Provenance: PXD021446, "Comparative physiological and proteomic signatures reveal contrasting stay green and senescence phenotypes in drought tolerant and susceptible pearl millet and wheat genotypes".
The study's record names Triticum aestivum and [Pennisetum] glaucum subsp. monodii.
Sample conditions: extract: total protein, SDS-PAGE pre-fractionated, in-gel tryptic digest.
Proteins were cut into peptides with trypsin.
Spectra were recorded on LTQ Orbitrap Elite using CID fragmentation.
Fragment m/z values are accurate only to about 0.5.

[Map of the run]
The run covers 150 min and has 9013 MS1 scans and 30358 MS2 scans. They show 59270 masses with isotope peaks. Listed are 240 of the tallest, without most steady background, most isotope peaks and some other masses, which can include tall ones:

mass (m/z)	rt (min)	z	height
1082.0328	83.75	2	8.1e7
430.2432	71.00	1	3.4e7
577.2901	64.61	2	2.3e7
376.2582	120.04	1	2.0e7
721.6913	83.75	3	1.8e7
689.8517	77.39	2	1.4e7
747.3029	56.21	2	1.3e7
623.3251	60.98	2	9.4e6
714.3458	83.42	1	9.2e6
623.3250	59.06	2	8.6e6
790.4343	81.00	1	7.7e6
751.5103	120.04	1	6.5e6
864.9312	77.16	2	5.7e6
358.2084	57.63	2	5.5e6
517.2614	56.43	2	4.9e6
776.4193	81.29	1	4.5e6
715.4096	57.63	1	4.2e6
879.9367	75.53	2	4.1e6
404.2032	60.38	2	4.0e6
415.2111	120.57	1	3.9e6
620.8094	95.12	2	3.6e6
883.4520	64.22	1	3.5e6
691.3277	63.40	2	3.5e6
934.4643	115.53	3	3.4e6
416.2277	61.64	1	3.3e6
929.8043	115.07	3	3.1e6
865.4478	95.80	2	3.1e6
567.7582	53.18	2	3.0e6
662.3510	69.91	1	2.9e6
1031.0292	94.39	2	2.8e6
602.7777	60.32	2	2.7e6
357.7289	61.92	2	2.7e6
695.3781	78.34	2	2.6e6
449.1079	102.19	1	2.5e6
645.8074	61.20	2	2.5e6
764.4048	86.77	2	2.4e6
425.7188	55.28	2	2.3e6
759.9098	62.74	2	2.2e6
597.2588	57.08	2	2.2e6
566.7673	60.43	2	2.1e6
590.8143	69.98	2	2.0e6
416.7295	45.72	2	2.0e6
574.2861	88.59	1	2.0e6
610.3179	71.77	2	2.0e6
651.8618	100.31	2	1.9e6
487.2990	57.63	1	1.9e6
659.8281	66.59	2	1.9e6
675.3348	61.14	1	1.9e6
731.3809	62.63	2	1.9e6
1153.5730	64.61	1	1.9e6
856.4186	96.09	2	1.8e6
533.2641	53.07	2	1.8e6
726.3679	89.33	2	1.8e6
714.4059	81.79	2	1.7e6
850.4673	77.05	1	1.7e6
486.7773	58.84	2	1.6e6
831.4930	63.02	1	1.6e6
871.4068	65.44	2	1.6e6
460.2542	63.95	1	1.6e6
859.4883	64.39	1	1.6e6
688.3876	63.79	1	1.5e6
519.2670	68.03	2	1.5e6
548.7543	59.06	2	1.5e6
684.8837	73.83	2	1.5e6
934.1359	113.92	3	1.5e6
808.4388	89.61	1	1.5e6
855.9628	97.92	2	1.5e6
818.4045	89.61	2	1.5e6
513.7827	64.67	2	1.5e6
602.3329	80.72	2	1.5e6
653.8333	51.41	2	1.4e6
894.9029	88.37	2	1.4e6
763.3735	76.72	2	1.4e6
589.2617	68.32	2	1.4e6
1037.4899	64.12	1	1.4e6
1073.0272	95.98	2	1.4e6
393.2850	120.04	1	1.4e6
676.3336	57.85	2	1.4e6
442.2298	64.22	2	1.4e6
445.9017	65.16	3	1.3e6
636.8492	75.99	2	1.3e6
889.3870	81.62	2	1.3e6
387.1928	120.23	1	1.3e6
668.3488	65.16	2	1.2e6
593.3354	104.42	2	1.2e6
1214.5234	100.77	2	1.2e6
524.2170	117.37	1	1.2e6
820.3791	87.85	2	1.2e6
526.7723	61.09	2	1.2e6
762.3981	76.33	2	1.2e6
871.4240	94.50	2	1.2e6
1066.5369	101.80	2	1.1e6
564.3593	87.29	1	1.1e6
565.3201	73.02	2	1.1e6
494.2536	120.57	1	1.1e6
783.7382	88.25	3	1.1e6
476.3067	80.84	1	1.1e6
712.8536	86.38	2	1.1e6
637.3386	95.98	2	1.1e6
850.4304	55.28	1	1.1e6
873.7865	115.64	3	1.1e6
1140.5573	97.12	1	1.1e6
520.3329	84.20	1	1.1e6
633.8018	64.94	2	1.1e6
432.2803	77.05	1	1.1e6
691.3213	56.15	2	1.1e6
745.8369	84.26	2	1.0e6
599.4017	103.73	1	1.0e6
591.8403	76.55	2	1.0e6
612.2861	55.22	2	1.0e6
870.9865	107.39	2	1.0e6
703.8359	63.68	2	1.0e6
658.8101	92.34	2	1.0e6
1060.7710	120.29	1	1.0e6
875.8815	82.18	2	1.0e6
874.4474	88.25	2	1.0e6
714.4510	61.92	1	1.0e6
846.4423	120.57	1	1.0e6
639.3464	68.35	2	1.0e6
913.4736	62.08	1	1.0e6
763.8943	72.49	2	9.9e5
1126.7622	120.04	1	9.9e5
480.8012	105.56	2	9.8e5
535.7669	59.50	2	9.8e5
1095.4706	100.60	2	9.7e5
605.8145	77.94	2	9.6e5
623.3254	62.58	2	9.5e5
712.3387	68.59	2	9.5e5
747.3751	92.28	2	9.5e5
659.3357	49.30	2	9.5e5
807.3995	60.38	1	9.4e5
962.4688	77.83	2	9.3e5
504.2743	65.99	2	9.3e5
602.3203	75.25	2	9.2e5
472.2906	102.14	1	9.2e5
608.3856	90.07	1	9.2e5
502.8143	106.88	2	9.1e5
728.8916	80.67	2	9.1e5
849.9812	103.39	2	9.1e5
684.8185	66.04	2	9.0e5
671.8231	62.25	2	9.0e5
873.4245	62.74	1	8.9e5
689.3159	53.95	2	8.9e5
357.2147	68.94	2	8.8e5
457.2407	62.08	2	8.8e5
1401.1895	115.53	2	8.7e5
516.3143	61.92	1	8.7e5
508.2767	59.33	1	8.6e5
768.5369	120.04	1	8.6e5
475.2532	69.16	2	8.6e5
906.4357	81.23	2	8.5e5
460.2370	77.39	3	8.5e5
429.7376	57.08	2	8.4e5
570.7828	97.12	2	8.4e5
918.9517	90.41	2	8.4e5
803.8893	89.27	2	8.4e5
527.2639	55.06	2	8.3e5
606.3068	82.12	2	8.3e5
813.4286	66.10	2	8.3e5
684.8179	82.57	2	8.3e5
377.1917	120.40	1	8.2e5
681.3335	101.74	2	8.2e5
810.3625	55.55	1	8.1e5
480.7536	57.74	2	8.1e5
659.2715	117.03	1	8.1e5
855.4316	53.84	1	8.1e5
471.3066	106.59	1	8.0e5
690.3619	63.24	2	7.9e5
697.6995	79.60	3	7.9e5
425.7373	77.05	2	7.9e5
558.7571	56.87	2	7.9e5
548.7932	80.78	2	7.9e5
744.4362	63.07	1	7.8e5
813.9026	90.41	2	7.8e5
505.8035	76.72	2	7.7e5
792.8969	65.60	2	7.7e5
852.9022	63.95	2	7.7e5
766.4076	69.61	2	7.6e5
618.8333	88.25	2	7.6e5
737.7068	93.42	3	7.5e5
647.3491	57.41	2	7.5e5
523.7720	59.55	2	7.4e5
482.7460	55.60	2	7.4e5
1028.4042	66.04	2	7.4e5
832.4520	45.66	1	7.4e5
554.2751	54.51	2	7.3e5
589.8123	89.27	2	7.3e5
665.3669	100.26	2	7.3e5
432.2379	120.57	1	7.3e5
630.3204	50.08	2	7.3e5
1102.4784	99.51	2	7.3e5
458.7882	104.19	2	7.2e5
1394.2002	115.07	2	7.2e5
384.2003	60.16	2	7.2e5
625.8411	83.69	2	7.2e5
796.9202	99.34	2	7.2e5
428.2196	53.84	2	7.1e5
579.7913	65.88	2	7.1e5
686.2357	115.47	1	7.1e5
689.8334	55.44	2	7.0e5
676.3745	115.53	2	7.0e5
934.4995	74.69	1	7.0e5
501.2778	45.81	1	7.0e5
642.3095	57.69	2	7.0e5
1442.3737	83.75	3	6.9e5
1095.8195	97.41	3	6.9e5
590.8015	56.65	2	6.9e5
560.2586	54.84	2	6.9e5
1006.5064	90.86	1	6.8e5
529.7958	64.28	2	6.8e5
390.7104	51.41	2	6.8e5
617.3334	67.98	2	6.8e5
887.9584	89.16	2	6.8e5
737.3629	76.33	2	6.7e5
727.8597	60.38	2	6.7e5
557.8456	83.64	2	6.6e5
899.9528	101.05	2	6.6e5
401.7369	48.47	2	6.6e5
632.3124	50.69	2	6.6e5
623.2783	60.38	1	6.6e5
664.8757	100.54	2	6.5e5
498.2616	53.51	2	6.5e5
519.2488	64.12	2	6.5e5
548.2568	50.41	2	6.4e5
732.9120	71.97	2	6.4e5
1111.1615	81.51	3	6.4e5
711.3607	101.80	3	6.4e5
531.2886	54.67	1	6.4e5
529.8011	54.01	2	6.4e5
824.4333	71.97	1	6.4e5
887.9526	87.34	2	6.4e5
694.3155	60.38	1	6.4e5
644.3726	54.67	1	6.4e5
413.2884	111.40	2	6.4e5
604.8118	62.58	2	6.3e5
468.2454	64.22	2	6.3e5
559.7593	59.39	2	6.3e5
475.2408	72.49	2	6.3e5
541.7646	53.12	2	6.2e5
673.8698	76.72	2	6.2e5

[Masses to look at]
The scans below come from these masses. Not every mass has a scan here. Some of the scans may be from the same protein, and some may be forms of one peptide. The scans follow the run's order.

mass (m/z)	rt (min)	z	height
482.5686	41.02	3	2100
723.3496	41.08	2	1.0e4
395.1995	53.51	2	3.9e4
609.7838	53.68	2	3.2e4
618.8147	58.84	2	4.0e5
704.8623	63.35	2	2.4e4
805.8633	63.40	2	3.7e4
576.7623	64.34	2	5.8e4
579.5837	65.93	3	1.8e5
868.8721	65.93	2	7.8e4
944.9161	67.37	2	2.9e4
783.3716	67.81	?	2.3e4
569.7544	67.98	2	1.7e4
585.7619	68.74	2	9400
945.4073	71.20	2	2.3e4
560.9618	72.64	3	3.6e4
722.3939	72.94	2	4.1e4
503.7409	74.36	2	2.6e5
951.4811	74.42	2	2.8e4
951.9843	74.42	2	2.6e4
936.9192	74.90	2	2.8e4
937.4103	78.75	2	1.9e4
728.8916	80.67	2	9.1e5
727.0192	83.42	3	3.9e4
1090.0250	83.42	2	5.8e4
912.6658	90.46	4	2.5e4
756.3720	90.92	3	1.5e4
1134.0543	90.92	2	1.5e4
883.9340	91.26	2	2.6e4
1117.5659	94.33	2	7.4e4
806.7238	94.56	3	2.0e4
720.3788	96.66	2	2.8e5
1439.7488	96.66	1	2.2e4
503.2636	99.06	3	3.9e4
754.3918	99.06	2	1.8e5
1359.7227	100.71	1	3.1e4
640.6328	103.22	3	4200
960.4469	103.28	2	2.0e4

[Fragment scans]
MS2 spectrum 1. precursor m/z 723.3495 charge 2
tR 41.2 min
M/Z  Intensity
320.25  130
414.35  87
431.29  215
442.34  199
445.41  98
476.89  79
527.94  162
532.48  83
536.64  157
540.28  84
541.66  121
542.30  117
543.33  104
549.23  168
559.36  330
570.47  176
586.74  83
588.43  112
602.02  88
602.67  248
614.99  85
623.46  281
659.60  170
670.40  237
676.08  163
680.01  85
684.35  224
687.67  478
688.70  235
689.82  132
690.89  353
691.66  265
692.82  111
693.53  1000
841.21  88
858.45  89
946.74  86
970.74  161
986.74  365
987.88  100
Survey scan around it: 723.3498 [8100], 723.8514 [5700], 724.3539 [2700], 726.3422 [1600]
Top candidate: EAMQQK[Carbamyl]QQQQR, 0.90
Protein: glutathione transferase (CFC21_006884, A0A9R1DCY7, Triticum aestivum)
Peak annotations:
431.29 y3
559.36 y4
687.67 y5
858.45 y6
986.74 y7
623.46 y9(2+)
588.43 b5
414.35 y3-17
442.34 b4-18
570.47 b5-18
688.70 y5 13C
987.88 y7 13C

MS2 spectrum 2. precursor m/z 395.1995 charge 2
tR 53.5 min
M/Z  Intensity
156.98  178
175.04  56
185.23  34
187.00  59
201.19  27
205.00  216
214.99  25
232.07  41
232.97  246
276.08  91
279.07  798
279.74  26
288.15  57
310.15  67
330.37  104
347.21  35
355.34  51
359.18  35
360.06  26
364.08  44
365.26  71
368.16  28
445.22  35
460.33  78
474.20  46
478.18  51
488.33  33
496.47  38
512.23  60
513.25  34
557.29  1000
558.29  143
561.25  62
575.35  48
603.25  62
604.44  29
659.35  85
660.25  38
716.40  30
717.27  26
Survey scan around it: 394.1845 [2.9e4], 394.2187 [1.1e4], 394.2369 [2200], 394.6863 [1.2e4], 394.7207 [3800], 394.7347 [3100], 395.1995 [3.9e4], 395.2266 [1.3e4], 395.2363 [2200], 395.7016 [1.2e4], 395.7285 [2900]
Top candidate: TMPLDGR, 0.85
Protein: glutathione transferase (CFC21_006884, A0A9R1DCY7, Triticum aestivum)
Peak annotations:
175.04 y1
232.07 y2
347.21 y3
460.33 y4
557.29 y5
279.07 y5(2+)
232.97 b2
330.37 b3
156.98 y1-18
205.00 a2

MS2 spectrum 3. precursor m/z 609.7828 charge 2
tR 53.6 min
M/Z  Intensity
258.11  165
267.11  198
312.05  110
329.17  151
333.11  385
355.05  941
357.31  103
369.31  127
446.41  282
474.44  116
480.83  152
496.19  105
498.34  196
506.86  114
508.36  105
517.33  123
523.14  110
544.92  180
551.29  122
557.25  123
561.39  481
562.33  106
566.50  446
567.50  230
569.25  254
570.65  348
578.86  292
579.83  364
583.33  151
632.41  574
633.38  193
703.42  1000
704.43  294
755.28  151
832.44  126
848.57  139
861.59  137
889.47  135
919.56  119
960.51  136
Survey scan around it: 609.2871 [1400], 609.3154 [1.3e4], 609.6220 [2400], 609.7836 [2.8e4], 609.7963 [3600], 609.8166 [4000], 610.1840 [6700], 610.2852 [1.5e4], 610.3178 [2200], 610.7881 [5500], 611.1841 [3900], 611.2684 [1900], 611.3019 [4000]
Top candidate: EEAGEAADIGTR, 0.99
Protein: Uncharacterized protein (LOC123047190, A0A3B6CFB5, Triticum aestivum)
Peak annotations:
333.11 y3
446.41 y4
561.39 y5
632.41 y6
703.42 y7
832.44 y8
889.47 y9
960.51 y10
480.83 y10(2+)
569.25 b6-18
755.28 b8-18
562.33 y5 13C
633.38 y6 13C
704.43 y7 13C

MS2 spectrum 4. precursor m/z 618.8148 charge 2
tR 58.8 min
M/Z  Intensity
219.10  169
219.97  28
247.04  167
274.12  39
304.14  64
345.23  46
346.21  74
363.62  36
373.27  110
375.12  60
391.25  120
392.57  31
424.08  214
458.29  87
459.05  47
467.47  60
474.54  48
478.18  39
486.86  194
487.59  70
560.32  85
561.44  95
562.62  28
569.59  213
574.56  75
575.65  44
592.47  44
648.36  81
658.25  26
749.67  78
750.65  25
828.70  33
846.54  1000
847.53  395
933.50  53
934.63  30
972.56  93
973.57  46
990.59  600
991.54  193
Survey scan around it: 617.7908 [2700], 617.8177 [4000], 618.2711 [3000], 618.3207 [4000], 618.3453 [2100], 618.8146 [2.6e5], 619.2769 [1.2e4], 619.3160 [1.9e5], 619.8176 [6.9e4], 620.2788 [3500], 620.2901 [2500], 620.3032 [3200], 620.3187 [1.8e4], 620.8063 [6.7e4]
Top candidate: VFGSPTSSEVAR, 0.99
Protein: glutathione transferase (CFC21_006884, A0A9R1DCY7, Triticum aestivum)
Peak annotations:
345.23 y3
561.44 y5
648.36 y6
846.54 y8
424.08 y8(2+)
933.50 y9
467.47 y9(2+)
990.59 y10
569.59 y11(2+)
247.04 b2
304.14 b3
391.25 b4
991.54 b10
458.29 y9-18(2+)
972.56 y10-18
486.86 y10-18(2+)
560.32 y11-18(2+)
373.27 b4-18
219.10 a2
562.62 y5 13C
847.53 y8 13C
934.63 y9 13C

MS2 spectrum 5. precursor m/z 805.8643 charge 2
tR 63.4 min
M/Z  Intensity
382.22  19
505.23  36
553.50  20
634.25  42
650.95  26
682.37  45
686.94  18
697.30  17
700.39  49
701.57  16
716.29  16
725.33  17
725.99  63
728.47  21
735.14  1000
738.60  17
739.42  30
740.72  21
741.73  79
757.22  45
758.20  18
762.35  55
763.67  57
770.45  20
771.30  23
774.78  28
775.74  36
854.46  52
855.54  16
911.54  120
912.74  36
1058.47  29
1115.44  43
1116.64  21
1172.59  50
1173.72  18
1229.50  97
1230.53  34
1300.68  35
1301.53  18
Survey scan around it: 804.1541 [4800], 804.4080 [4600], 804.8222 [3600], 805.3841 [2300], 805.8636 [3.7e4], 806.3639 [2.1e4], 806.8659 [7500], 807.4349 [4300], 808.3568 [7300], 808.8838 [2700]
Top candidate: AAPAAGGGFGGYESAGDR, 0.99
Protein: RHOMBOID-like protein (LOC123122250, A0A3B6MWP1, Triticum aestivum)
Peak annotations:
505.23 y5
634.25 y6
854.46 y8
911.54 y9
1058.47 y10
1115.44 y11
1172.59 y12
1229.50 y13
1300.68 y14
650.95 y14(2+)
735.14 y16(2+)
700.39 b9
757.22 b10
682.37 b9-18
739.42 b10-18
701.57 b9 13C
758.20 b10 13C
855.54 y8 13C
912.74 y9 13C
1116.64 y11 13C
1173.72 y12 13C
1230.53 y13 13C
1301.53 y14 13C

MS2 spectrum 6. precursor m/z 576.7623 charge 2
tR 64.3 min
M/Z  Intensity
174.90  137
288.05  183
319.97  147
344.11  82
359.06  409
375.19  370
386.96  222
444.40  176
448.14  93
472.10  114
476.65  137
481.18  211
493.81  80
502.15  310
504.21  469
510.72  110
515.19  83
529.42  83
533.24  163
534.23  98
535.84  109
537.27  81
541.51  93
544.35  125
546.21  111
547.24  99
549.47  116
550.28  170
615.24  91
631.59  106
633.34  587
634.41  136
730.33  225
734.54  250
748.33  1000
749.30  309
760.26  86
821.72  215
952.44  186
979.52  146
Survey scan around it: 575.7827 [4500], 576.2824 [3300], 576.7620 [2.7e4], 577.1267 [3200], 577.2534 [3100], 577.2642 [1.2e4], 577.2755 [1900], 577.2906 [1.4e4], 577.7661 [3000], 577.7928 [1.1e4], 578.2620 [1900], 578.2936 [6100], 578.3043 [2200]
Top candidate: EAGFDEESIR, 0.99
Protein: a variant or close relative of Uncharacterized protein (LOC123062169, A0A3B6EN10, Triticum aestivum)
Peak annotations:
288.05 y2
375.19 y3
504.21 y4
633.34 y5
748.33 y6
448.14 y7(2+)
952.44 y8
476.65 y8(2+)
615.24 y5-18
730.33 y6-18
502.15 b5-18
760.26 b7-18
634.41 y5 13C
749.30 y6 13C

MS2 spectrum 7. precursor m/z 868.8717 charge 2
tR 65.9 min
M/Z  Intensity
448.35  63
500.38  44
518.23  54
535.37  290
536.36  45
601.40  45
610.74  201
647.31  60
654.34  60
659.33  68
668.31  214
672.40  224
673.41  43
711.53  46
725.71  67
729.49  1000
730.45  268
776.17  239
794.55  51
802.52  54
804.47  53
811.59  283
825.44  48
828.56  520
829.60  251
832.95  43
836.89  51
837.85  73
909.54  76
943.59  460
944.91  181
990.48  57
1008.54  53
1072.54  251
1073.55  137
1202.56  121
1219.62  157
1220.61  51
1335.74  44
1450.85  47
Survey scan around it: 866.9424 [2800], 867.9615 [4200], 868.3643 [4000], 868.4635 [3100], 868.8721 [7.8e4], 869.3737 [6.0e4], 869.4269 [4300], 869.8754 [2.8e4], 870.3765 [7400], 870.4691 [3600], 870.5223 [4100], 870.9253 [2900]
Top candidate: DATDDFEDVGHSTTAR, 0.99
Protein: Cytochrome b5 heme-binding domain-containing protein (CFC21_050624, A0A9R1G4F2, Triticum aestivum)
Peak annotations:
448.35 y4
535.37 y5
672.40 y6
729.49 y7
828.56 y8
943.59 y9
1072.54 y10
1219.62 y11
610.74 y11(2+)
776.17 y14(2+)
518.23 b5
794.55 b7
909.54 b8
1008.54 b9
1202.56 b11
654.34 y6-18
711.53 y7-18
601.40 y11-18(2+)
802.52 y15-18(2+)
500.38 b5-18
647.31 b6-18
990.48 b9-18
811.59 y15(2+) or y8-17
536.36 y5 13C
673.41 y6 13C
730.45 y7 13C
829.60 y8 13C
1073.55 y10 13C
1220.61 y11 13C

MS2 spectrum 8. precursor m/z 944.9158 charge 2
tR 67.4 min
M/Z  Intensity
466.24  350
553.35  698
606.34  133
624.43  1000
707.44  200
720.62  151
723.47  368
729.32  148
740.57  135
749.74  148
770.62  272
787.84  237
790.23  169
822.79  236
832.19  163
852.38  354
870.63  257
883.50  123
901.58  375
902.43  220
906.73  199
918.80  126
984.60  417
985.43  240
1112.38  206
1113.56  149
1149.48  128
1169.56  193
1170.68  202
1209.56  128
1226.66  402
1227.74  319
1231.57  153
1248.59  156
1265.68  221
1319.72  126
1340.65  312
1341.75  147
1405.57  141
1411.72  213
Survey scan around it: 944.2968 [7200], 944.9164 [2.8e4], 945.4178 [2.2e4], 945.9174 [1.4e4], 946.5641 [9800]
Top candidate: DAYQANGGGANM[Oxidation]VASGFSR, 0.99
Protein: Uncharacterized protein (CAMPLR22A2D_LOCUS536, A0A7H4LBF6, Triticum aestivum)
Peak annotations:
466.24 y4
553.35 y5
624.43 y6
723.47 y7
870.63 y8
984.60 y9
1112.38 y11
1169.56 y12
1226.66 y13
1340.65 y14
1411.72 y15
770.62 y16(2+)
720.62 b7
1265.68 b13
606.34 y6-18
1209.56 y13-17
1149.48 b12-17
1248.59 b13-17
1319.72 b14-17
1405.57 b15-18
985.43 y9 13C
1113.56 y11 13C
1227.74 y13 13C
1341.75 y14 13C

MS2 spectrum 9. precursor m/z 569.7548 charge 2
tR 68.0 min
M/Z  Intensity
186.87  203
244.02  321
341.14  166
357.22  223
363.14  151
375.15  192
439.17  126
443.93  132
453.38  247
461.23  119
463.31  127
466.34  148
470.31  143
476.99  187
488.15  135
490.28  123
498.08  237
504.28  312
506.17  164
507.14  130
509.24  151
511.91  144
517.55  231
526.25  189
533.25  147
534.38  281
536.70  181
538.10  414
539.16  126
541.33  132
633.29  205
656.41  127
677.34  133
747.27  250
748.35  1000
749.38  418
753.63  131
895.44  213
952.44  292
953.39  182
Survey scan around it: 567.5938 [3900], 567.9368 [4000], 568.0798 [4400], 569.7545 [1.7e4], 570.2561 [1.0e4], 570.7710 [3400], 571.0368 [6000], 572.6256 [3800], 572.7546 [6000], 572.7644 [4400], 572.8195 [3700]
Top candidate: DAGFDEESIR, 0.99
Protein: Uncharacterized protein (LOC123062169, A0A3B6EN10, Triticum aestivum)
Peak annotations:
375.15 y3
504.28 y4
633.29 y5
748.35 y6
895.44 y7
952.44 y8
476.99 y8(2+)
244.02 b3
506.17 b5
357.22 y3-18
488.15 b5-18
363.14 a4
749.38 y6 13C
953.39 y8 13C

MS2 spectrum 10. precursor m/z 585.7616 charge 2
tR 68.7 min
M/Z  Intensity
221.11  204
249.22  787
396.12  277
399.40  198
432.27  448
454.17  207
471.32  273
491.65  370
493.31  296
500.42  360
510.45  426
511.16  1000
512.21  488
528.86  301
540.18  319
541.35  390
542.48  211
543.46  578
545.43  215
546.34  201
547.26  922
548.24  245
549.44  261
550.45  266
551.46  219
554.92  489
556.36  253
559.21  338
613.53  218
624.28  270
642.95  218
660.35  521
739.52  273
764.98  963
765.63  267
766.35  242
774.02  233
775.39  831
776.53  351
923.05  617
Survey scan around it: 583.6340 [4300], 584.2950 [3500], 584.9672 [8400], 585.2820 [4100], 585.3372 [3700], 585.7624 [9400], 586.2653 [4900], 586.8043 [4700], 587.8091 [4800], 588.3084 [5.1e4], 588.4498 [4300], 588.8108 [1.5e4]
Top candidate: [Gln->pyro-Glu]-QHFDLDQER, 0.75
Protein: PX domain-containing protein (LOC123062692, A0A3B6EQT5, Triticum aestivum), if the peptide is right
Peak annotations:
432.27 y3
547.26 y4
660.35 y5
775.39 y6
249.22 b2
396.12 b3
511.16 b4
624.28 b5
221.11 a2
548.24 y4 13C
776.53 y6 13C

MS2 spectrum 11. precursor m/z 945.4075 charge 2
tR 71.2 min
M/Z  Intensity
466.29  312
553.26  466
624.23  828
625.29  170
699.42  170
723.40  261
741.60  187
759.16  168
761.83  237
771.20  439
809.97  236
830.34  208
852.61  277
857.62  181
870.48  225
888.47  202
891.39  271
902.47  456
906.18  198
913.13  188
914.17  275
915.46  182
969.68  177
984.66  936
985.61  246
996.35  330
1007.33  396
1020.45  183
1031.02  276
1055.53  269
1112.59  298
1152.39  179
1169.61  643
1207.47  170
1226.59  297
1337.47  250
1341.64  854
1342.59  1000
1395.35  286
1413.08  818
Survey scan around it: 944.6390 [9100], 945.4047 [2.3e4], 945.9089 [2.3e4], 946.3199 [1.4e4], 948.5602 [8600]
Compared with scan 8, this peptide measures about 0.98 Da heavier. Recurring here: that scan's y5, y6, y7, y8, y9, y11, y12 and y13.
Top candidate: DAYQAN[Deamidated]GGGANM[Oxidation]VASGFSR, 0.98
Protein: Uncharacterized protein (CAMPLR22A2D_LOCUS536, A0A7H4LBF6, Triticum aestivum)
Peak annotations:
466.29 y4
553.26 y5
624.23 y6
723.40 y7
870.48 y8
984.66 y9
1055.53 y10
1112.59 y11
1169.61 y12
1226.59 y13
1341.64 y14
771.20 y16(2+)
852.61 y17(2+)
1020.45 b11
1337.47 b14
625.29 y6 13C
985.61 y9 13C

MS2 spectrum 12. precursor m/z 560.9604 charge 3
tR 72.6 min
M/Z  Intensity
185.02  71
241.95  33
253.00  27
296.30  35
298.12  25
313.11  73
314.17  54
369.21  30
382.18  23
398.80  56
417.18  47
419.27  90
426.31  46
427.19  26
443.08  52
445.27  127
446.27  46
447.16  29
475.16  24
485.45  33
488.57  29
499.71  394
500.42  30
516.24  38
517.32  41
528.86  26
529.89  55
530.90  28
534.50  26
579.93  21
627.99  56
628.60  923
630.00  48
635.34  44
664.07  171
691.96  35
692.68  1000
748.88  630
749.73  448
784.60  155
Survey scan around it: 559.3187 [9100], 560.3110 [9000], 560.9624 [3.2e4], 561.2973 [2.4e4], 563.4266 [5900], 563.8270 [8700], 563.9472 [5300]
Top candidate: IAIGAPGELSHPDTFR, 0.99
Protein: Tonoplast intrinsic protein (LOC123081046, A0A1D5WI33, Triticum aestivum)
Peak annotations:
635.34 y5
579.93 y10(2+)
628.60 y11(2+)
419.27 y11(3+)
664.07 y12(2+)
692.68 y13(2+)
748.88 y14(2+)
499.71 y14(3+)
784.60 y15(2+)
185.02 b2
298.12 b3
426.31 b5
630.00 b13(2+)

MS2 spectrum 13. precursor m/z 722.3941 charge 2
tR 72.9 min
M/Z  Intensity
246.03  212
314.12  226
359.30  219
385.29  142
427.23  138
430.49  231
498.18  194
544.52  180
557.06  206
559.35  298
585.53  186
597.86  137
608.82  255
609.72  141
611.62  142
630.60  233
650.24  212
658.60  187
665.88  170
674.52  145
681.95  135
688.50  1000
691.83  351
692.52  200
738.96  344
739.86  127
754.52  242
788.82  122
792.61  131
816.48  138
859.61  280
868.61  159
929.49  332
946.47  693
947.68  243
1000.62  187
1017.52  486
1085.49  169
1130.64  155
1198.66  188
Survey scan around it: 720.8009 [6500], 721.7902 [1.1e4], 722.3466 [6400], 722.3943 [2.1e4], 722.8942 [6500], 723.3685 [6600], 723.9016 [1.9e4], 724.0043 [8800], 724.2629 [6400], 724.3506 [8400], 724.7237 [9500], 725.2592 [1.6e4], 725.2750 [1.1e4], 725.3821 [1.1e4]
Top candidate: LAELASK[Carbamyl]EEAIAR, 0.90
Protein: Uncharacterized protein (LOC123062169, A0A3B6EN10, Triticum aestivum)
Peak annotations:
246.03 y2
359.30 y3
559.35 y5
688.50 y6
859.61 y7
946.47 y8
1017.52 y9
1130.64 y10
630.60 y11(2+)
665.88 y12(2+)
314.12 b3
427.23 b4
498.18 b5
585.53 b6
1085.49 b10
1198.66 b11
929.49 y8-17
1000.62 y9-17
868.61 b8-17
430.49 y4 or y7(2+)

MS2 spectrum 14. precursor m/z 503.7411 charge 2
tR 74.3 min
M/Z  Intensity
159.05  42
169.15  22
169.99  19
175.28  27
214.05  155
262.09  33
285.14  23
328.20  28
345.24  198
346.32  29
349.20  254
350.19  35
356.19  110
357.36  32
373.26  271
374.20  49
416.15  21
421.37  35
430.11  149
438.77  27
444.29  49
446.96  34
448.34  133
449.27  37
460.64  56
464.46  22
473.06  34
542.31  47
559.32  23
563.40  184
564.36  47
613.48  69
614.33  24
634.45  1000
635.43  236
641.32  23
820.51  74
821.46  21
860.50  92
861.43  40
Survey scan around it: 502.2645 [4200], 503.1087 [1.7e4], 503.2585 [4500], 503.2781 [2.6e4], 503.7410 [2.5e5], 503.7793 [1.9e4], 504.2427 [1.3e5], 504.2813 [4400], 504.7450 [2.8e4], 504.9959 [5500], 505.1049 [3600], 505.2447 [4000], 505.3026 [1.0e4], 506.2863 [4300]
Top candidate: WWADVSSR, 0.99
Protein: glutathione transferase (CFC21_006884, A0A9R1DCY7, Triticum aestivum)
Peak annotations:
175.28 y1
262.09 y2
349.20 y3
448.34 y4
563.40 y5
634.45 y6
820.51 y7
373.26 b2
444.29 b3
559.32 b4
356.19 b2-17
345.24 a2
350.19 y3 13C
357.36 b2-17 13C
374.20 b2 13C
449.27 y4 13C
564.36 y5 13C
635.43 y6 13C
821.46 y7 13C

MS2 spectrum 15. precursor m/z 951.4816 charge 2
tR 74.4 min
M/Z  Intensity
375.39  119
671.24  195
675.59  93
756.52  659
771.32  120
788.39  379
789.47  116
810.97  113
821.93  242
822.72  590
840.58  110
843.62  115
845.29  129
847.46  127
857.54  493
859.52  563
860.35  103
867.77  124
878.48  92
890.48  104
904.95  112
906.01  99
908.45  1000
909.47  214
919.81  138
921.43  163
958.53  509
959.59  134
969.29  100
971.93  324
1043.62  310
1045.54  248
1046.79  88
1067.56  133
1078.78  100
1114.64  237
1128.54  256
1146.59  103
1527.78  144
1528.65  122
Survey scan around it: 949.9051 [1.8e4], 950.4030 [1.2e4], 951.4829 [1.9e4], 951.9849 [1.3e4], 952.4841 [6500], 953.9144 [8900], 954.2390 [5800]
Top candidate: [Acetyl]-AAATSSSAVAVSTPQGVAER, 0.90
Protein: Prefoldin subunit 3 (CFC21_064624, A0A9R1KKD4, Triticum aestivum)
Peak annotations:
375.39 y3
756.52 y7
857.54 y8
1043.62 y10
1114.64 y11
788.39 b9
958.53 b11
1045.54 b12
1146.59 b13
1527.78 b17
671.24 b8-18
1128.54 b13-18
859.52 b10 or y18(2+)
789.47 b9 13C
959.59 b11 13C
1528.65 b17 13C

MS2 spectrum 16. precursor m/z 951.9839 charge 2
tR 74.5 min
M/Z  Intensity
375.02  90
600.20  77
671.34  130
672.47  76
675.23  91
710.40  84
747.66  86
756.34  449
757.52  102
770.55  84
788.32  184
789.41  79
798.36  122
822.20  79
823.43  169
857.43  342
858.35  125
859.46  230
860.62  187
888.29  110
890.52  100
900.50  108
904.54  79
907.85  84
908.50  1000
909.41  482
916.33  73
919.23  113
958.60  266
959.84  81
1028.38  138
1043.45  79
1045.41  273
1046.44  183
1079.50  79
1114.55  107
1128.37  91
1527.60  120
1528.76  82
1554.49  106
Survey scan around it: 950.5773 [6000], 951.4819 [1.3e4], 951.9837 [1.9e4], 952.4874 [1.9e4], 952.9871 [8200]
Top candidate: [Carbamyl]-AAATSSSAVAVSTPQGVAER, 0.40
Protein: Prefoldin subunit 3 (CFC21_064624, A0A9R1KKD4, Triticum aestivum), if the peptide is right
Peak annotations:
375.02 y3
756.34 y7
857.43 y8
1043.45 y10
1114.55 y11
859.46 y18(2+)
1028.38 b12-18
757.52 y7 13C
858.35 y8 13C

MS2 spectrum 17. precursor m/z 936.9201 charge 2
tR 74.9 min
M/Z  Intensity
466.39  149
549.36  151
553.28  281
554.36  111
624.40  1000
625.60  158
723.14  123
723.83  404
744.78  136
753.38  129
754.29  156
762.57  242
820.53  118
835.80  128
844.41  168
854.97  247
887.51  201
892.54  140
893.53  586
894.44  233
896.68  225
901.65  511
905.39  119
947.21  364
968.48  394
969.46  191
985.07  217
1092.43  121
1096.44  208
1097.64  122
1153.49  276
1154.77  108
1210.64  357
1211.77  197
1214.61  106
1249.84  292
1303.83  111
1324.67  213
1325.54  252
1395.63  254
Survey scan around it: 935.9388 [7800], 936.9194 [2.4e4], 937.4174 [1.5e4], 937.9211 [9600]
Against scan 8, this peptide measures about 15.99 Da lighter. Shared peaks include that scan's y4, y5 and y6. Shifted by that mass: scan 8's y9 to 968.48, y11 to 1096.44, y12 to 1153.49, y13 to 1210.64, y14 to 1324.67.
Top candidate: DAYQANGGGANMVASGFSR, 0.99
Protein: Uncharacterized protein (CAMPLR22A2D_LOCUS536, A0A7H4LBF6, Triticum aestivum)
Peak annotations:
466.39 y4
553.28 y5
624.40 y6
968.48 y9
1096.44 y11
1153.49 y12
1210.64 y13
1324.67 y14
1395.63 y15
762.57 y16(2+)
549.36 b5
905.39 b10
887.51 b10-18
554.36 y5 13C
625.60 y6 13C
969.46 y9 13C
1097.64 y11 13C
1211.77 y13 13C

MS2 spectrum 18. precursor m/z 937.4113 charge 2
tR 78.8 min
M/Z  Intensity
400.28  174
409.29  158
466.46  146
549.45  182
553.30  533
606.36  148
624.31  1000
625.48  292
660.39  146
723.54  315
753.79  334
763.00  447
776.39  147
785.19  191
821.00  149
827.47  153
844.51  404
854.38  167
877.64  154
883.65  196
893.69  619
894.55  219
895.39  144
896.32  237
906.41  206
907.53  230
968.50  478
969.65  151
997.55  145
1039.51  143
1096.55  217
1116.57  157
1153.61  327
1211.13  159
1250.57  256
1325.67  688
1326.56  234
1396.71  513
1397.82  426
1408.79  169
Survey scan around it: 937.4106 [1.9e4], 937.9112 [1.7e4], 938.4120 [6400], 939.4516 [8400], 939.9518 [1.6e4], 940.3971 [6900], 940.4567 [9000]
Compared with scan 17, this peptide measures about 0.98 Da heavier. Recurring here: that scan's y4, y5, y6, y9, y11, y12 and y16(2+).
Top candidate: DAYQAN[Deamidated]GGGANMVASGFSR, 0.95
Protein: Uncharacterized protein (CAMPLR22A2D_LOCUS536, A0A7H4LBF6, Triticum aestivum)
Peak annotations:
409.29 y3
466.46 y4
553.30 y5
624.31 y6
723.54 y7
854.38 y8
968.50 y9
1039.51 y10
1096.55 y11
1153.61 y12
1325.67 y14
1396.71 y15
763.00 y16(2+)
844.51 y17(2+)
906.41 b10
1250.57 b13
1408.79 b15
625.48 y6 13C
969.65 y9 13C
1326.56 y14 13C
1397.82 y15 13C

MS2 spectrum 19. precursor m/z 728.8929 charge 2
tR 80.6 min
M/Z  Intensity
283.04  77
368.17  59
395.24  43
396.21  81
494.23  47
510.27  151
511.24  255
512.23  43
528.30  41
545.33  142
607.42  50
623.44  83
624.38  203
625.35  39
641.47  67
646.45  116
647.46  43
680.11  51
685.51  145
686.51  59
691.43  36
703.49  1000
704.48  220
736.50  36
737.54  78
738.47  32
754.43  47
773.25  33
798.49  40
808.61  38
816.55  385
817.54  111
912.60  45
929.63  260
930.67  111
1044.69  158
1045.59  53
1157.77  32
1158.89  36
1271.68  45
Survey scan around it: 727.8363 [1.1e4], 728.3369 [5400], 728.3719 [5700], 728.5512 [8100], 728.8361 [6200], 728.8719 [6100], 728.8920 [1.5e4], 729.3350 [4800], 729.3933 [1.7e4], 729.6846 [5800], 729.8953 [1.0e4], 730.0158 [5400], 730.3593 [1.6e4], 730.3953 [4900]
Top candidate: QGNLDLIGTGALER, 0.99
Protein: glutathione transferase (CFC21_006884, A0A9R1DCY7, Triticum aestivum)
Peak annotations:
545.33 y5
646.45 y6
703.49 y7
816.55 y8
929.63 y9
1044.69 y10
1157.77 y11
1271.68 y12
528.30 b5
641.47 b6
754.43 b7
685.51 y7-18
798.49 y8-18
283.04 b3-17
395.24 b4-18
396.21 b4-17
510.27 b5-18
511.24 b5-17
623.44 b6-18
624.38 b6-17
736.50 b7-18
737.54 b7-17
512.23 b5-17 13C
625.35 b6-17 13C
647.46 y6 13C
704.48 y7 13C
738.47 b7-17 13C
817.54 y8 13C
930.67 y9 13C
1045.59 y10 13C

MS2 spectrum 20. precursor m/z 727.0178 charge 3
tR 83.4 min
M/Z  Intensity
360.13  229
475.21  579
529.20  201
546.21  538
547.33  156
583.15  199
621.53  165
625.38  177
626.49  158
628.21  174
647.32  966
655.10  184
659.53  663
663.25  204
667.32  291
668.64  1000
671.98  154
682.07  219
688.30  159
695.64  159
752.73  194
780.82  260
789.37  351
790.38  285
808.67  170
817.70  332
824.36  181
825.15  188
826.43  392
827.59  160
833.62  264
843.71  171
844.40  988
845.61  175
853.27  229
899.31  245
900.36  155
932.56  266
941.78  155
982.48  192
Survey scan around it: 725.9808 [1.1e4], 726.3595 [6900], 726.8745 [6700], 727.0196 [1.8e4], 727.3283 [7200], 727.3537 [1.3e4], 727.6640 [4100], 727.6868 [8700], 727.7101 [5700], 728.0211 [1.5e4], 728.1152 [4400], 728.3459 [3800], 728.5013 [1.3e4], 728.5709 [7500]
Top candidate: VVVSESGWPSASGFAATADNAR, 0.90
Protein: Glucan endo-1,3-beta-D-glucosidase (CFC21_050018, A0A9R1G440, Triticum aestivum)
Peak annotations:
360.13 y3
475.21 y4
546.21 y5
647.32 y6
789.37 y8
668.64 y14(2+)
833.62 y17(2+)
844.40 b8
817.70 b17(2+)
529.20 y5-17
932.56 y19-18(2+)
826.43 b8-18
547.33 y5 13C
827.59 b8-18 13C

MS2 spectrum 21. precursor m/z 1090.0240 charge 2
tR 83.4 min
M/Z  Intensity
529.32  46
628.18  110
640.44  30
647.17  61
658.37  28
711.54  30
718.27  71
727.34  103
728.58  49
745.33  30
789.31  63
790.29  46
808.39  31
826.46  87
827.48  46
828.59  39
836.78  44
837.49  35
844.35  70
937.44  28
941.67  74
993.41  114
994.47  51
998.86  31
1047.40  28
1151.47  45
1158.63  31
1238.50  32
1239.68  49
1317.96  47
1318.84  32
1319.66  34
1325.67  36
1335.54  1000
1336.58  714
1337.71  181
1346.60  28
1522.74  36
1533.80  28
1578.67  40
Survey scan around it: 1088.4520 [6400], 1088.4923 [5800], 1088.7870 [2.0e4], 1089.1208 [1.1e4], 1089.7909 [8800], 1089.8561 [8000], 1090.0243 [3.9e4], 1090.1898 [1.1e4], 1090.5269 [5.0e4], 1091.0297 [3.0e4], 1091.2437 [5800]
Same neutral mass as scan 20, at another charge and at about the same time. Recurring here: that scan's b8, y6 and y8.
Top candidate: VVVSESGWPSASGFAATADNAR, 0.90
Protein: Glucan endo-1,3-beta-D-glucosidase (CFC21_050018, A0A9R1G440, Triticum aestivum)
Peak annotations:
647.17 y6
718.27 y7
789.31 y8
993.41 y10
1151.47 y12
1238.50 y13
1335.54 y14
1578.67 y16
658.37 b7
844.35 b8
826.46 b8-18
827.48 b8-18 13C
994.47 y10 13C
1336.58 y14 13C

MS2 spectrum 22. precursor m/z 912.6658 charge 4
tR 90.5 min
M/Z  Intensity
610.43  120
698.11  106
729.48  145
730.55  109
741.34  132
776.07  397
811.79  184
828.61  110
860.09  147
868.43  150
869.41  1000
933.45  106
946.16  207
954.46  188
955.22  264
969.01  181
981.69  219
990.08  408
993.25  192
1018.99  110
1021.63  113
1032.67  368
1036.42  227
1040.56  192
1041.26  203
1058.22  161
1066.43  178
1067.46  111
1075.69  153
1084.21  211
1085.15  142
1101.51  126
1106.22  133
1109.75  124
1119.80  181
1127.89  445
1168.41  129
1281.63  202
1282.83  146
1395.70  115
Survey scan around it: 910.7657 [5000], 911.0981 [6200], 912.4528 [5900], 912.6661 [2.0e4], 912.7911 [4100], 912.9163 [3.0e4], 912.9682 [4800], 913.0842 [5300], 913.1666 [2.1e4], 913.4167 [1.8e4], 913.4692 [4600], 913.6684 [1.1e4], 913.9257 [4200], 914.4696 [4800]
Relative to scan 7, the neutral mass is about 1910.91 Da heavier. The peaks in common include that scan's y7, y8 and y14(2+).
Top candidate: FLDDHPGGDDVLLSSTAK[Carbamyl]DATDDFEDVGHSTTAR, 0.85
Protein: Cytochrome b5 heme-binding domain-containing protein (CFC21_050624, A0A9R1G4F2, Triticum aestivum)
Peak annotations:
729.48 y7
828.61 y8
776.07 y14(2+)
990.08 y18(2+)
1084.21 y20(2+)
1127.89 y21(2+)
1168.41 b11
1281.63 b12
698.11 b13(2+)
741.34 b14(2+)
1101.51 b31(3+)
610.43 y11(2+) or b5-18
954.46 b9 or y17(2+)
1040.56 y19(2+) or b20-18(2+)

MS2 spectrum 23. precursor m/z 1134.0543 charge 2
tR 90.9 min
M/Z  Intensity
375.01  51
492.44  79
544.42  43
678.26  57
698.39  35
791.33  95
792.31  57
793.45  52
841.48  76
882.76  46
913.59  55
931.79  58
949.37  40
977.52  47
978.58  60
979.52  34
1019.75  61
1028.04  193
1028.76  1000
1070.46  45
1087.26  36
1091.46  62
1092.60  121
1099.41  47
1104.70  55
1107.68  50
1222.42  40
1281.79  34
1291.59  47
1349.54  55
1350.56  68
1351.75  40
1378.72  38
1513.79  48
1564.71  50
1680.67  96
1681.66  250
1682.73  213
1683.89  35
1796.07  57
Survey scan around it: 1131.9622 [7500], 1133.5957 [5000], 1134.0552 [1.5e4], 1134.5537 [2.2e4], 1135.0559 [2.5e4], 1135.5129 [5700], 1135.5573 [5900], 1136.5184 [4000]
Top candidate: LVPYNPAYQDESVLWTESR, 0.98
Protein: PH domain-containing protein (LOC123187446, A0A3B6AS74, Triticum aestivum)
Peak annotations:
678.26 y5
791.33 y6
977.52 y8
1680.67 y14
1028.04 y17(2+)

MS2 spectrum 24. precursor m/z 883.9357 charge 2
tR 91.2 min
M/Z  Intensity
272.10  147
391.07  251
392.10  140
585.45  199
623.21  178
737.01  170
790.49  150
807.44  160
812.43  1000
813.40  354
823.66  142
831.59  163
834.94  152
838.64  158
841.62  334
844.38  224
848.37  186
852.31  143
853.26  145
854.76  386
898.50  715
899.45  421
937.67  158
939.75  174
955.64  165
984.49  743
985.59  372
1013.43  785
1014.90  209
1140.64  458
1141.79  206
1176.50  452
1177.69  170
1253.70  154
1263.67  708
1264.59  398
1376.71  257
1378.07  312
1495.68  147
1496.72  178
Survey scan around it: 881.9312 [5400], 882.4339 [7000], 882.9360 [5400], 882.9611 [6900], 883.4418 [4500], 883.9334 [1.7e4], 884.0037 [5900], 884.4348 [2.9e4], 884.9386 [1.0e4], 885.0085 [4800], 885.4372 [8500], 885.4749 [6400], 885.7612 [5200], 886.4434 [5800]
Top candidate: NYLLSYDPSEALEPR, 0.99
Protein: Uncharacterized protein (LOC123062169, A0A3B6EN10, Triticum aestivum)
Peak annotations:
272.10 y2
585.45 y5
898.50 y8
1013.43 y9
1176.50 y10
1263.67 y11
1376.71 y12
391.07 b3
1253.70 b11
1495.68 b13
852.31 b7-17
899.45 y8 13C
1177.69 y10 13C
1264.59 y11 13C

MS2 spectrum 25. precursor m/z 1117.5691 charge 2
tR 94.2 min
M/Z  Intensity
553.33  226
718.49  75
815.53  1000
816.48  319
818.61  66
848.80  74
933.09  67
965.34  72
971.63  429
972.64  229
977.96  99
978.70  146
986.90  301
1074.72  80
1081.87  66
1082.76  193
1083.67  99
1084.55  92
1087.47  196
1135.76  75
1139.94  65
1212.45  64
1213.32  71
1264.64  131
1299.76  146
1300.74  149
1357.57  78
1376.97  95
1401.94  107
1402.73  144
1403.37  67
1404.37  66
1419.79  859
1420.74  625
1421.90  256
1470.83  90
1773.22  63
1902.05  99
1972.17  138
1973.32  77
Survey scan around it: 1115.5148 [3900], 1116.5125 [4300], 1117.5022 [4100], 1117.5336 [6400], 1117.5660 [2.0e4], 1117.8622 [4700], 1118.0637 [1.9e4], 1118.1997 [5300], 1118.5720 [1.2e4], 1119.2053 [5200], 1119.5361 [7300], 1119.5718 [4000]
Top candidate: ESWVYVK[Carbamyl]SLQRPPSAEAPF, 0.40
Protein: glutathione transferase (CFC21_006884, A0A9R1DCY7, Triticum aestivum), if the peptide is right
Peak annotations:
718.49 y7
815.53 y8
971.63 y9
1299.76 y12
1470.83 y13
1135.76 b9
1419.79 b11
1972.17 b17
986.90 b17(2+)
1401.94 b11-18
1402.73 b11-17
816.48 y8 13C
972.64 y9 13C
1300.74 y12 13C
1420.74 b11 13C
1973.32 b17 13C

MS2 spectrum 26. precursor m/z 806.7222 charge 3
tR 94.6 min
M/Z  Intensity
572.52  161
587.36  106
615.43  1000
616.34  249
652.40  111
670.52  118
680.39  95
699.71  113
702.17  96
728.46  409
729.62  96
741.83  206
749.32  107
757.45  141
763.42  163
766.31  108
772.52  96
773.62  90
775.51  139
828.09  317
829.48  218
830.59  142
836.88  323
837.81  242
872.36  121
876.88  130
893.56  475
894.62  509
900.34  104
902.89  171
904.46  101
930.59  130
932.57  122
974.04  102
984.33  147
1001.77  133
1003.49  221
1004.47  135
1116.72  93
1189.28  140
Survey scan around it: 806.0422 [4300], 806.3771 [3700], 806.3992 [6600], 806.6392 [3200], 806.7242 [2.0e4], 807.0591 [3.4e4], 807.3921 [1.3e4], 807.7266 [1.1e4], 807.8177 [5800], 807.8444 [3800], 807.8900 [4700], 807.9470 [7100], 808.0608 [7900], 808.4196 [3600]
Top candidate: AMMDEYYVGEIDATTIPTK[Carbamyl]VK, 0.40
Protein: Cytochrome b5 heme-binding domain-containing protein (CFC21_050624, A0A9R1G4F2, Triticum aestivum), if the peptide is right
Peak annotations:
615.43 y5
728.46 y6
829.48 y7
930.59 y8
1116.72 y10
904.46 b7
1003.49 b8
1189.28 b10
836.88 b15-18(2+)
893.56 b16-18(2+)
1001.77 y9 or b18(2+)
616.34 y5 13C
729.62 y6 13C
830.59 y7 13C
1004.47 b8 13C

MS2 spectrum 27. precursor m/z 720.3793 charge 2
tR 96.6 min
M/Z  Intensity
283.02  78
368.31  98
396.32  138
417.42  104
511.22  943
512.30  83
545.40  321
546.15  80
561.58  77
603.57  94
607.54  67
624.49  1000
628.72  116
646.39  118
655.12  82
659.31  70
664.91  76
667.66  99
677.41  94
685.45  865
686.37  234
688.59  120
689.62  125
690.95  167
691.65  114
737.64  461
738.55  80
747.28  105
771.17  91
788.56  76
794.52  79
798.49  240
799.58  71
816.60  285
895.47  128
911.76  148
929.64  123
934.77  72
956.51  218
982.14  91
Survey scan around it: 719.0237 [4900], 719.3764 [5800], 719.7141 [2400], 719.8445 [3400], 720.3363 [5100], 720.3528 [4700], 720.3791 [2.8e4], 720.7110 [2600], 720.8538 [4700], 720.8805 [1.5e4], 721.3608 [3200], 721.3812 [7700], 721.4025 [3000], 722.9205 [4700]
Against scan 19, this peptide measures about 17.03 Da lighter. The peaks in common include scan 19's y5, y6, y8 and y9. Shifted by that mass: that scan's b5 to 511.22, b6 to 624.49, b7 to 737.64.
Top candidate: [Gln->pyro-Glu]-QGNLDLIGTGALER, 0.99
Protein: glutathione transferase (CFC21_006884, A0A9R1DCY7, Triticum aestivum)
Peak annotations:
417.42 y3
545.40 y5
646.39 y6
816.60 y8
929.64 y9
664.91 y13(2+)
283.02 b3
396.32 b4
511.22 b5
624.49 b6
737.64 b7
794.52 b8
895.47 b9
798.49 y8-18
607.54 b6-17
934.77 b10-18
368.31 a4
512.30 b5 13C
738.55 b7 13C

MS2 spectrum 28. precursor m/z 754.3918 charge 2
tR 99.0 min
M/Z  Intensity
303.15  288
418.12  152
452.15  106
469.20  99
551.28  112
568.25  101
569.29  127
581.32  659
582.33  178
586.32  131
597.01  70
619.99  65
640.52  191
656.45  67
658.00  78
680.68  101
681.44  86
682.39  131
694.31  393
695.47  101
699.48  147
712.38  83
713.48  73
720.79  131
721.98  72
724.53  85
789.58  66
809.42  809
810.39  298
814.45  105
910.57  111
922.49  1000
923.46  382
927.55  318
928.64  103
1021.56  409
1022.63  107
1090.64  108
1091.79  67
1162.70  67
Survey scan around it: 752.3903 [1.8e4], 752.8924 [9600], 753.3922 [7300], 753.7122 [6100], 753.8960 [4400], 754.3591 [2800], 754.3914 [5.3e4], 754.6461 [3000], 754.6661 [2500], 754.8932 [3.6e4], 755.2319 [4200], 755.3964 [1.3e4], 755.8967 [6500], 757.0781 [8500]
Top candidate: DLSK[Carbamyl]VLDIYDQR, 0.90
Protein: glutathione transferase (CFC21_006884, A0A9R1DCY7, Triticum aestivum)
Peak annotations:
303.15 y2
418.12 y3
581.32 y4
694.31 y5
809.42 y6
922.49 y7
1021.56 y8
597.01 y9(2+)
640.52 y10(2+)
586.32 b5
699.48 b6
814.45 b7
927.55 b8
1090.64 b9
469.20 b4-18
568.25 b5-18
569.29 b5-17
682.39 b6-17
910.57 b8-17
582.33 y4 13C
695.47 y5 13C
810.39 y6 13C
923.46 y7 13C
928.64 b8 13C
1022.63 y8 13C
1091.79 b9 13C

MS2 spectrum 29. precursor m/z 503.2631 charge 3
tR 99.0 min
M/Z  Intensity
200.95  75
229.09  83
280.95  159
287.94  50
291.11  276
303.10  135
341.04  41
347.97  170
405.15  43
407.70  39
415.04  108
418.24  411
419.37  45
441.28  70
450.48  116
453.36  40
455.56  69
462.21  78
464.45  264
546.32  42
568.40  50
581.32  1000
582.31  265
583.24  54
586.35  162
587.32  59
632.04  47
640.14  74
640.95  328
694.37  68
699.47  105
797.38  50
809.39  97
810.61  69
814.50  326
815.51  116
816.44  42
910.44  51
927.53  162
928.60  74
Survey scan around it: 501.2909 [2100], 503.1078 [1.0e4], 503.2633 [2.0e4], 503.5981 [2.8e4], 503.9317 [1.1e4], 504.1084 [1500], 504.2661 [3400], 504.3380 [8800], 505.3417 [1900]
Same neutral mass as scan 28, at another charge and at about the same time. Recurring here: that scan's b6, b7, b8, y2, y3, y4, y5 and y6.
Top candidate: DLSK[Carbamyl]VLDIYDQR, 0.80
Protein: glutathione transferase (CFC21_006884, A0A9R1DCY7, Triticum aestivum), if the peptide is right
Peak annotations:
303.10 y2
418.24 y3
581.32 y4
291.11 y4(2+)
694.37 y5
347.97 y5(2+)
809.39 y6
405.15 y6(2+)
462.21 y7(2+)
229.09 b2
586.35 b5
699.47 b6
814.50 b7
407.70 b7(2+)
927.53 b8
464.45 b8(2+)
568.40 b5-18
419.37 y3 13C
582.31 y4 13C
587.32 b5 13C
815.51 b7 13C
928.60 b8 13C

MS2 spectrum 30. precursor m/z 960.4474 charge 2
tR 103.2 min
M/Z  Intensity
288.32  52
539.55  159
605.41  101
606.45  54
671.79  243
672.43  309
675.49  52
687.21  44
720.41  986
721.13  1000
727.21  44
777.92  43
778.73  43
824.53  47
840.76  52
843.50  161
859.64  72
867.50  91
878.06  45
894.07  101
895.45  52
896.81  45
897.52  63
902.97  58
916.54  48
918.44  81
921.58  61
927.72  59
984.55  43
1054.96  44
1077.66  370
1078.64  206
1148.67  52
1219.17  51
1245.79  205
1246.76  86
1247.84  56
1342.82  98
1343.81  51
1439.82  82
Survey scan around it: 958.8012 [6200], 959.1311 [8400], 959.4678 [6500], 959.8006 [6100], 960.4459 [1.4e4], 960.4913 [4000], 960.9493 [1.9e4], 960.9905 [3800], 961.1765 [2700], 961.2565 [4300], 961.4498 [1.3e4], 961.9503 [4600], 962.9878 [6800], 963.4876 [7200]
Top candidate: DYSDPPPAPLFDMGELR, 0.99
Protein: Uncharacterized protein (CAMPLR22A2D_LOCUS536, A0A7H4LBF6, Triticum aestivum)
Peak annotations:
288.32 y2
605.41 y5
720.41 y6
867.50 y7
1077.66 y9
539.55 y9(2+)
1148.67 y10
1245.79 y11
1342.82 y12
671.79 y12(2+)
1439.82 y13
777.92 y14(2+)
902.97 y16(2+)
675.49 b6
843.50 b8
894.07 y16-18(2+)
1078.64 y9 13C
1246.76 y11 13C
1343.81 y12 13C

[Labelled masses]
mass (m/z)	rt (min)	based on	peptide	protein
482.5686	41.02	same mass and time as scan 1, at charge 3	EAMQQK[Carbamyl]QQQQR	glutathione transferase (A0A9R1DCY7)
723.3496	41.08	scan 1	EAMQQK[Carbamyl]QQQQR	glutathione transferase (A0A9R1DCY7)
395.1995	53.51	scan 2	TMPLDGR	glutathione transferase (A0A9R1DCY7)
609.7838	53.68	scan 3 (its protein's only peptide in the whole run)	EEAGEAADIGTR	Uncharacterized protein (A0A3B6CFB5) (rests on one peptide)
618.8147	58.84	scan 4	VFGSPTSSEVAR	glutathione transferase (A0A9R1DCY7)
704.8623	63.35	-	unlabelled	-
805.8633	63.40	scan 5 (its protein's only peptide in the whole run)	AAPAAGGGFGGYESAGDR	RHOMBOID-like protein (A0A3B6MWP1) (rests on one peptide)
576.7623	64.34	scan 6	EAGFDEESIR	a variant or close relative of Uncharacterized protein (A0A3B6EN10)
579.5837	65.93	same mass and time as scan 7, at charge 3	DATDDFEDVGHSTTAR	Cytochrome b5 heme-binding domain-containing protein (A0A9R1G4F2)
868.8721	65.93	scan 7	DATDDFEDVGHSTTAR	Cytochrome b5 heme-binding domain-containing protein (A0A9R1G4F2)
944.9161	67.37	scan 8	DAYQANGGGANM[Oxidation]VASGFSR	Uncharacterized protein (A0A7H4LBF6)
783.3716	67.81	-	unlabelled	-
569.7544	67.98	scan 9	DAGFDEESIR	Uncharacterized protein (A0A3B6EN10)
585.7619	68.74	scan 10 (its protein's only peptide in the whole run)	[Gln->pyro-Glu]-QHFDLDQER (uncertain)	PX domain-containing protein (A0A3B6EQT5), if the peptide is right (rests on one peptide)
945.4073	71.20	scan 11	DAYQAN[Deamidated]GGGANM[Oxidation]VASGFSR	Uncharacterized protein (A0A7H4LBF6)
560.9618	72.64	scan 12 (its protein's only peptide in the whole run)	IAIGAPGELSHPDTFR	Tonoplast intrinsic protein (A0A1D5WI33) (rests on one peptide)
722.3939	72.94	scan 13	LAELASK[Carbamyl]EEAIAR	Uncharacterized protein (A0A3B6EN10)
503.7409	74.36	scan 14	WWADVSSR	glutathione transferase (A0A9R1DCY7)
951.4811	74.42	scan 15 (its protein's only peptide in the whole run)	[Acetyl]-AAATSSSAVAVSTPQGVAER	Prefoldin subunit 3 (A0A9R1KKD4) (rests on one peptide)
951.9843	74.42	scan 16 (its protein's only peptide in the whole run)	[Carbamyl]-AAATSSSAVAVSTPQGVAER (only a guess)	Prefoldin subunit 3 (A0A9R1KKD4), if the peptide is right (rests on one peptide)
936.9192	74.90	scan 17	DAYQANGGGANMVASGFSR	Uncharacterized protein (A0A7H4LBF6)
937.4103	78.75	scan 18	DAYQAN[Deamidated]GGGANMVASGFSR	Uncharacterized protein (A0A7H4LBF6)
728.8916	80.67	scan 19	QGNLDLIGTGALER	glutathione transferase (A0A9R1DCY7)
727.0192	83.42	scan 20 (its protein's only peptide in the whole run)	VVVSESGWPSASGFAATADNAR	Glucan endo-1,3-beta-D-glucosidase (A0A9R1G440) (rests on one peptide)
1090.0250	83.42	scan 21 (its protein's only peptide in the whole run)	VVVSESGWPSASGFAATADNAR	Glucan endo-1,3-beta-D-glucosidase (A0A9R1G440) (rests on one peptide)
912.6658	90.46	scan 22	FLDDHPGGDDVLLSSTAK[Carbamyl]DATDDFEDVGHSTTAR	Cytochrome b5 heme-binding domain-containing protein (A0A9R1G4F2)
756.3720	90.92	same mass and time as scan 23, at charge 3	LVPYNPAYQDESVLWTESR	PH domain-containing protein (A0A3B6AS74)
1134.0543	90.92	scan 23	LVPYNPAYQDESVLWTESR	PH domain-containing protein (A0A3B6AS74)
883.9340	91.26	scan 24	NYLLSYDPSEALEPR	Uncharacterized protein (A0A3B6EN10)
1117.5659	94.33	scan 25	ESWVYVK[Carbamyl]SLQRPPSAEAPF (only a guess)	glutathione transferase (A0A9R1DCY7), if the peptide is right
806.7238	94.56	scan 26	AMMDEYYVGEIDATTIPTK[Carbamyl]VK (only a guess)	Cytochrome b5 heme-binding domain-containing protein (A0A9R1G4F2), if the peptide is right
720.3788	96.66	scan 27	[Gln->pyro-Glu]-QGNLDLIGTGALER	glutathione transferase (A0A9R1DCY7)
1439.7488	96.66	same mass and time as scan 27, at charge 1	[Gln->pyro-Glu]-QGNLDLIGTGALER	glutathione transferase (A0A9R1DCY7)
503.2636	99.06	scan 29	DLSK[Carbamyl]VLDIYDQR (uncertain)	glutathione transferase (A0A9R1DCY7), if the peptide is right
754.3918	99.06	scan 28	DLSK[Carbamyl]VLDIYDQR	glutathione transferase (A0A9R1DCY7)
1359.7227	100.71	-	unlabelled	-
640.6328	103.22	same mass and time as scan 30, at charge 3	DYSDPPPAPLFDMGELR	Uncharacterized protein (A0A7H4LBF6)
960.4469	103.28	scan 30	DYSDPPPAPLFDMGELR	Uncharacterized protein (A0A7H4LBF6)

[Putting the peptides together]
- Scans 1, 2, 4, 14, 19, 27 and 28: 6 peptides of glutathione transferase (CFC21_006884, A0A9R1DCY7, Triticum aestivum). These scans cover residues 7-18, 83-96, 127-133, 143-153, 178-189 and 234-241 of its 260 residues. Scans 25 and 29 may belong here too.
- Scans 6, 9, 13 and 24: 4 peptides of Uncharacterized protein (LOC123062169, A0A3B6EN10, Triticum aestivum) or of its close relatives.
- Scans 7 and 22: 2 peptides of Cytochrome b5 heme-binding domain-containing protein (CFC21_050624, A0A9R1G4F2, Triticum aestivum). These scans cover residues 37-70 of its 137 residues. Scan 26 may belong here too.
- Scans 8, 11, 17, 18 and 30: 2 peptides of Uncharacterized protein (CAMPLR22A2D_LOCUS536, A0A7H4LBF6, Triticum aestivum). These scans cover residues 18-34 and 146-164 of its 315 residues.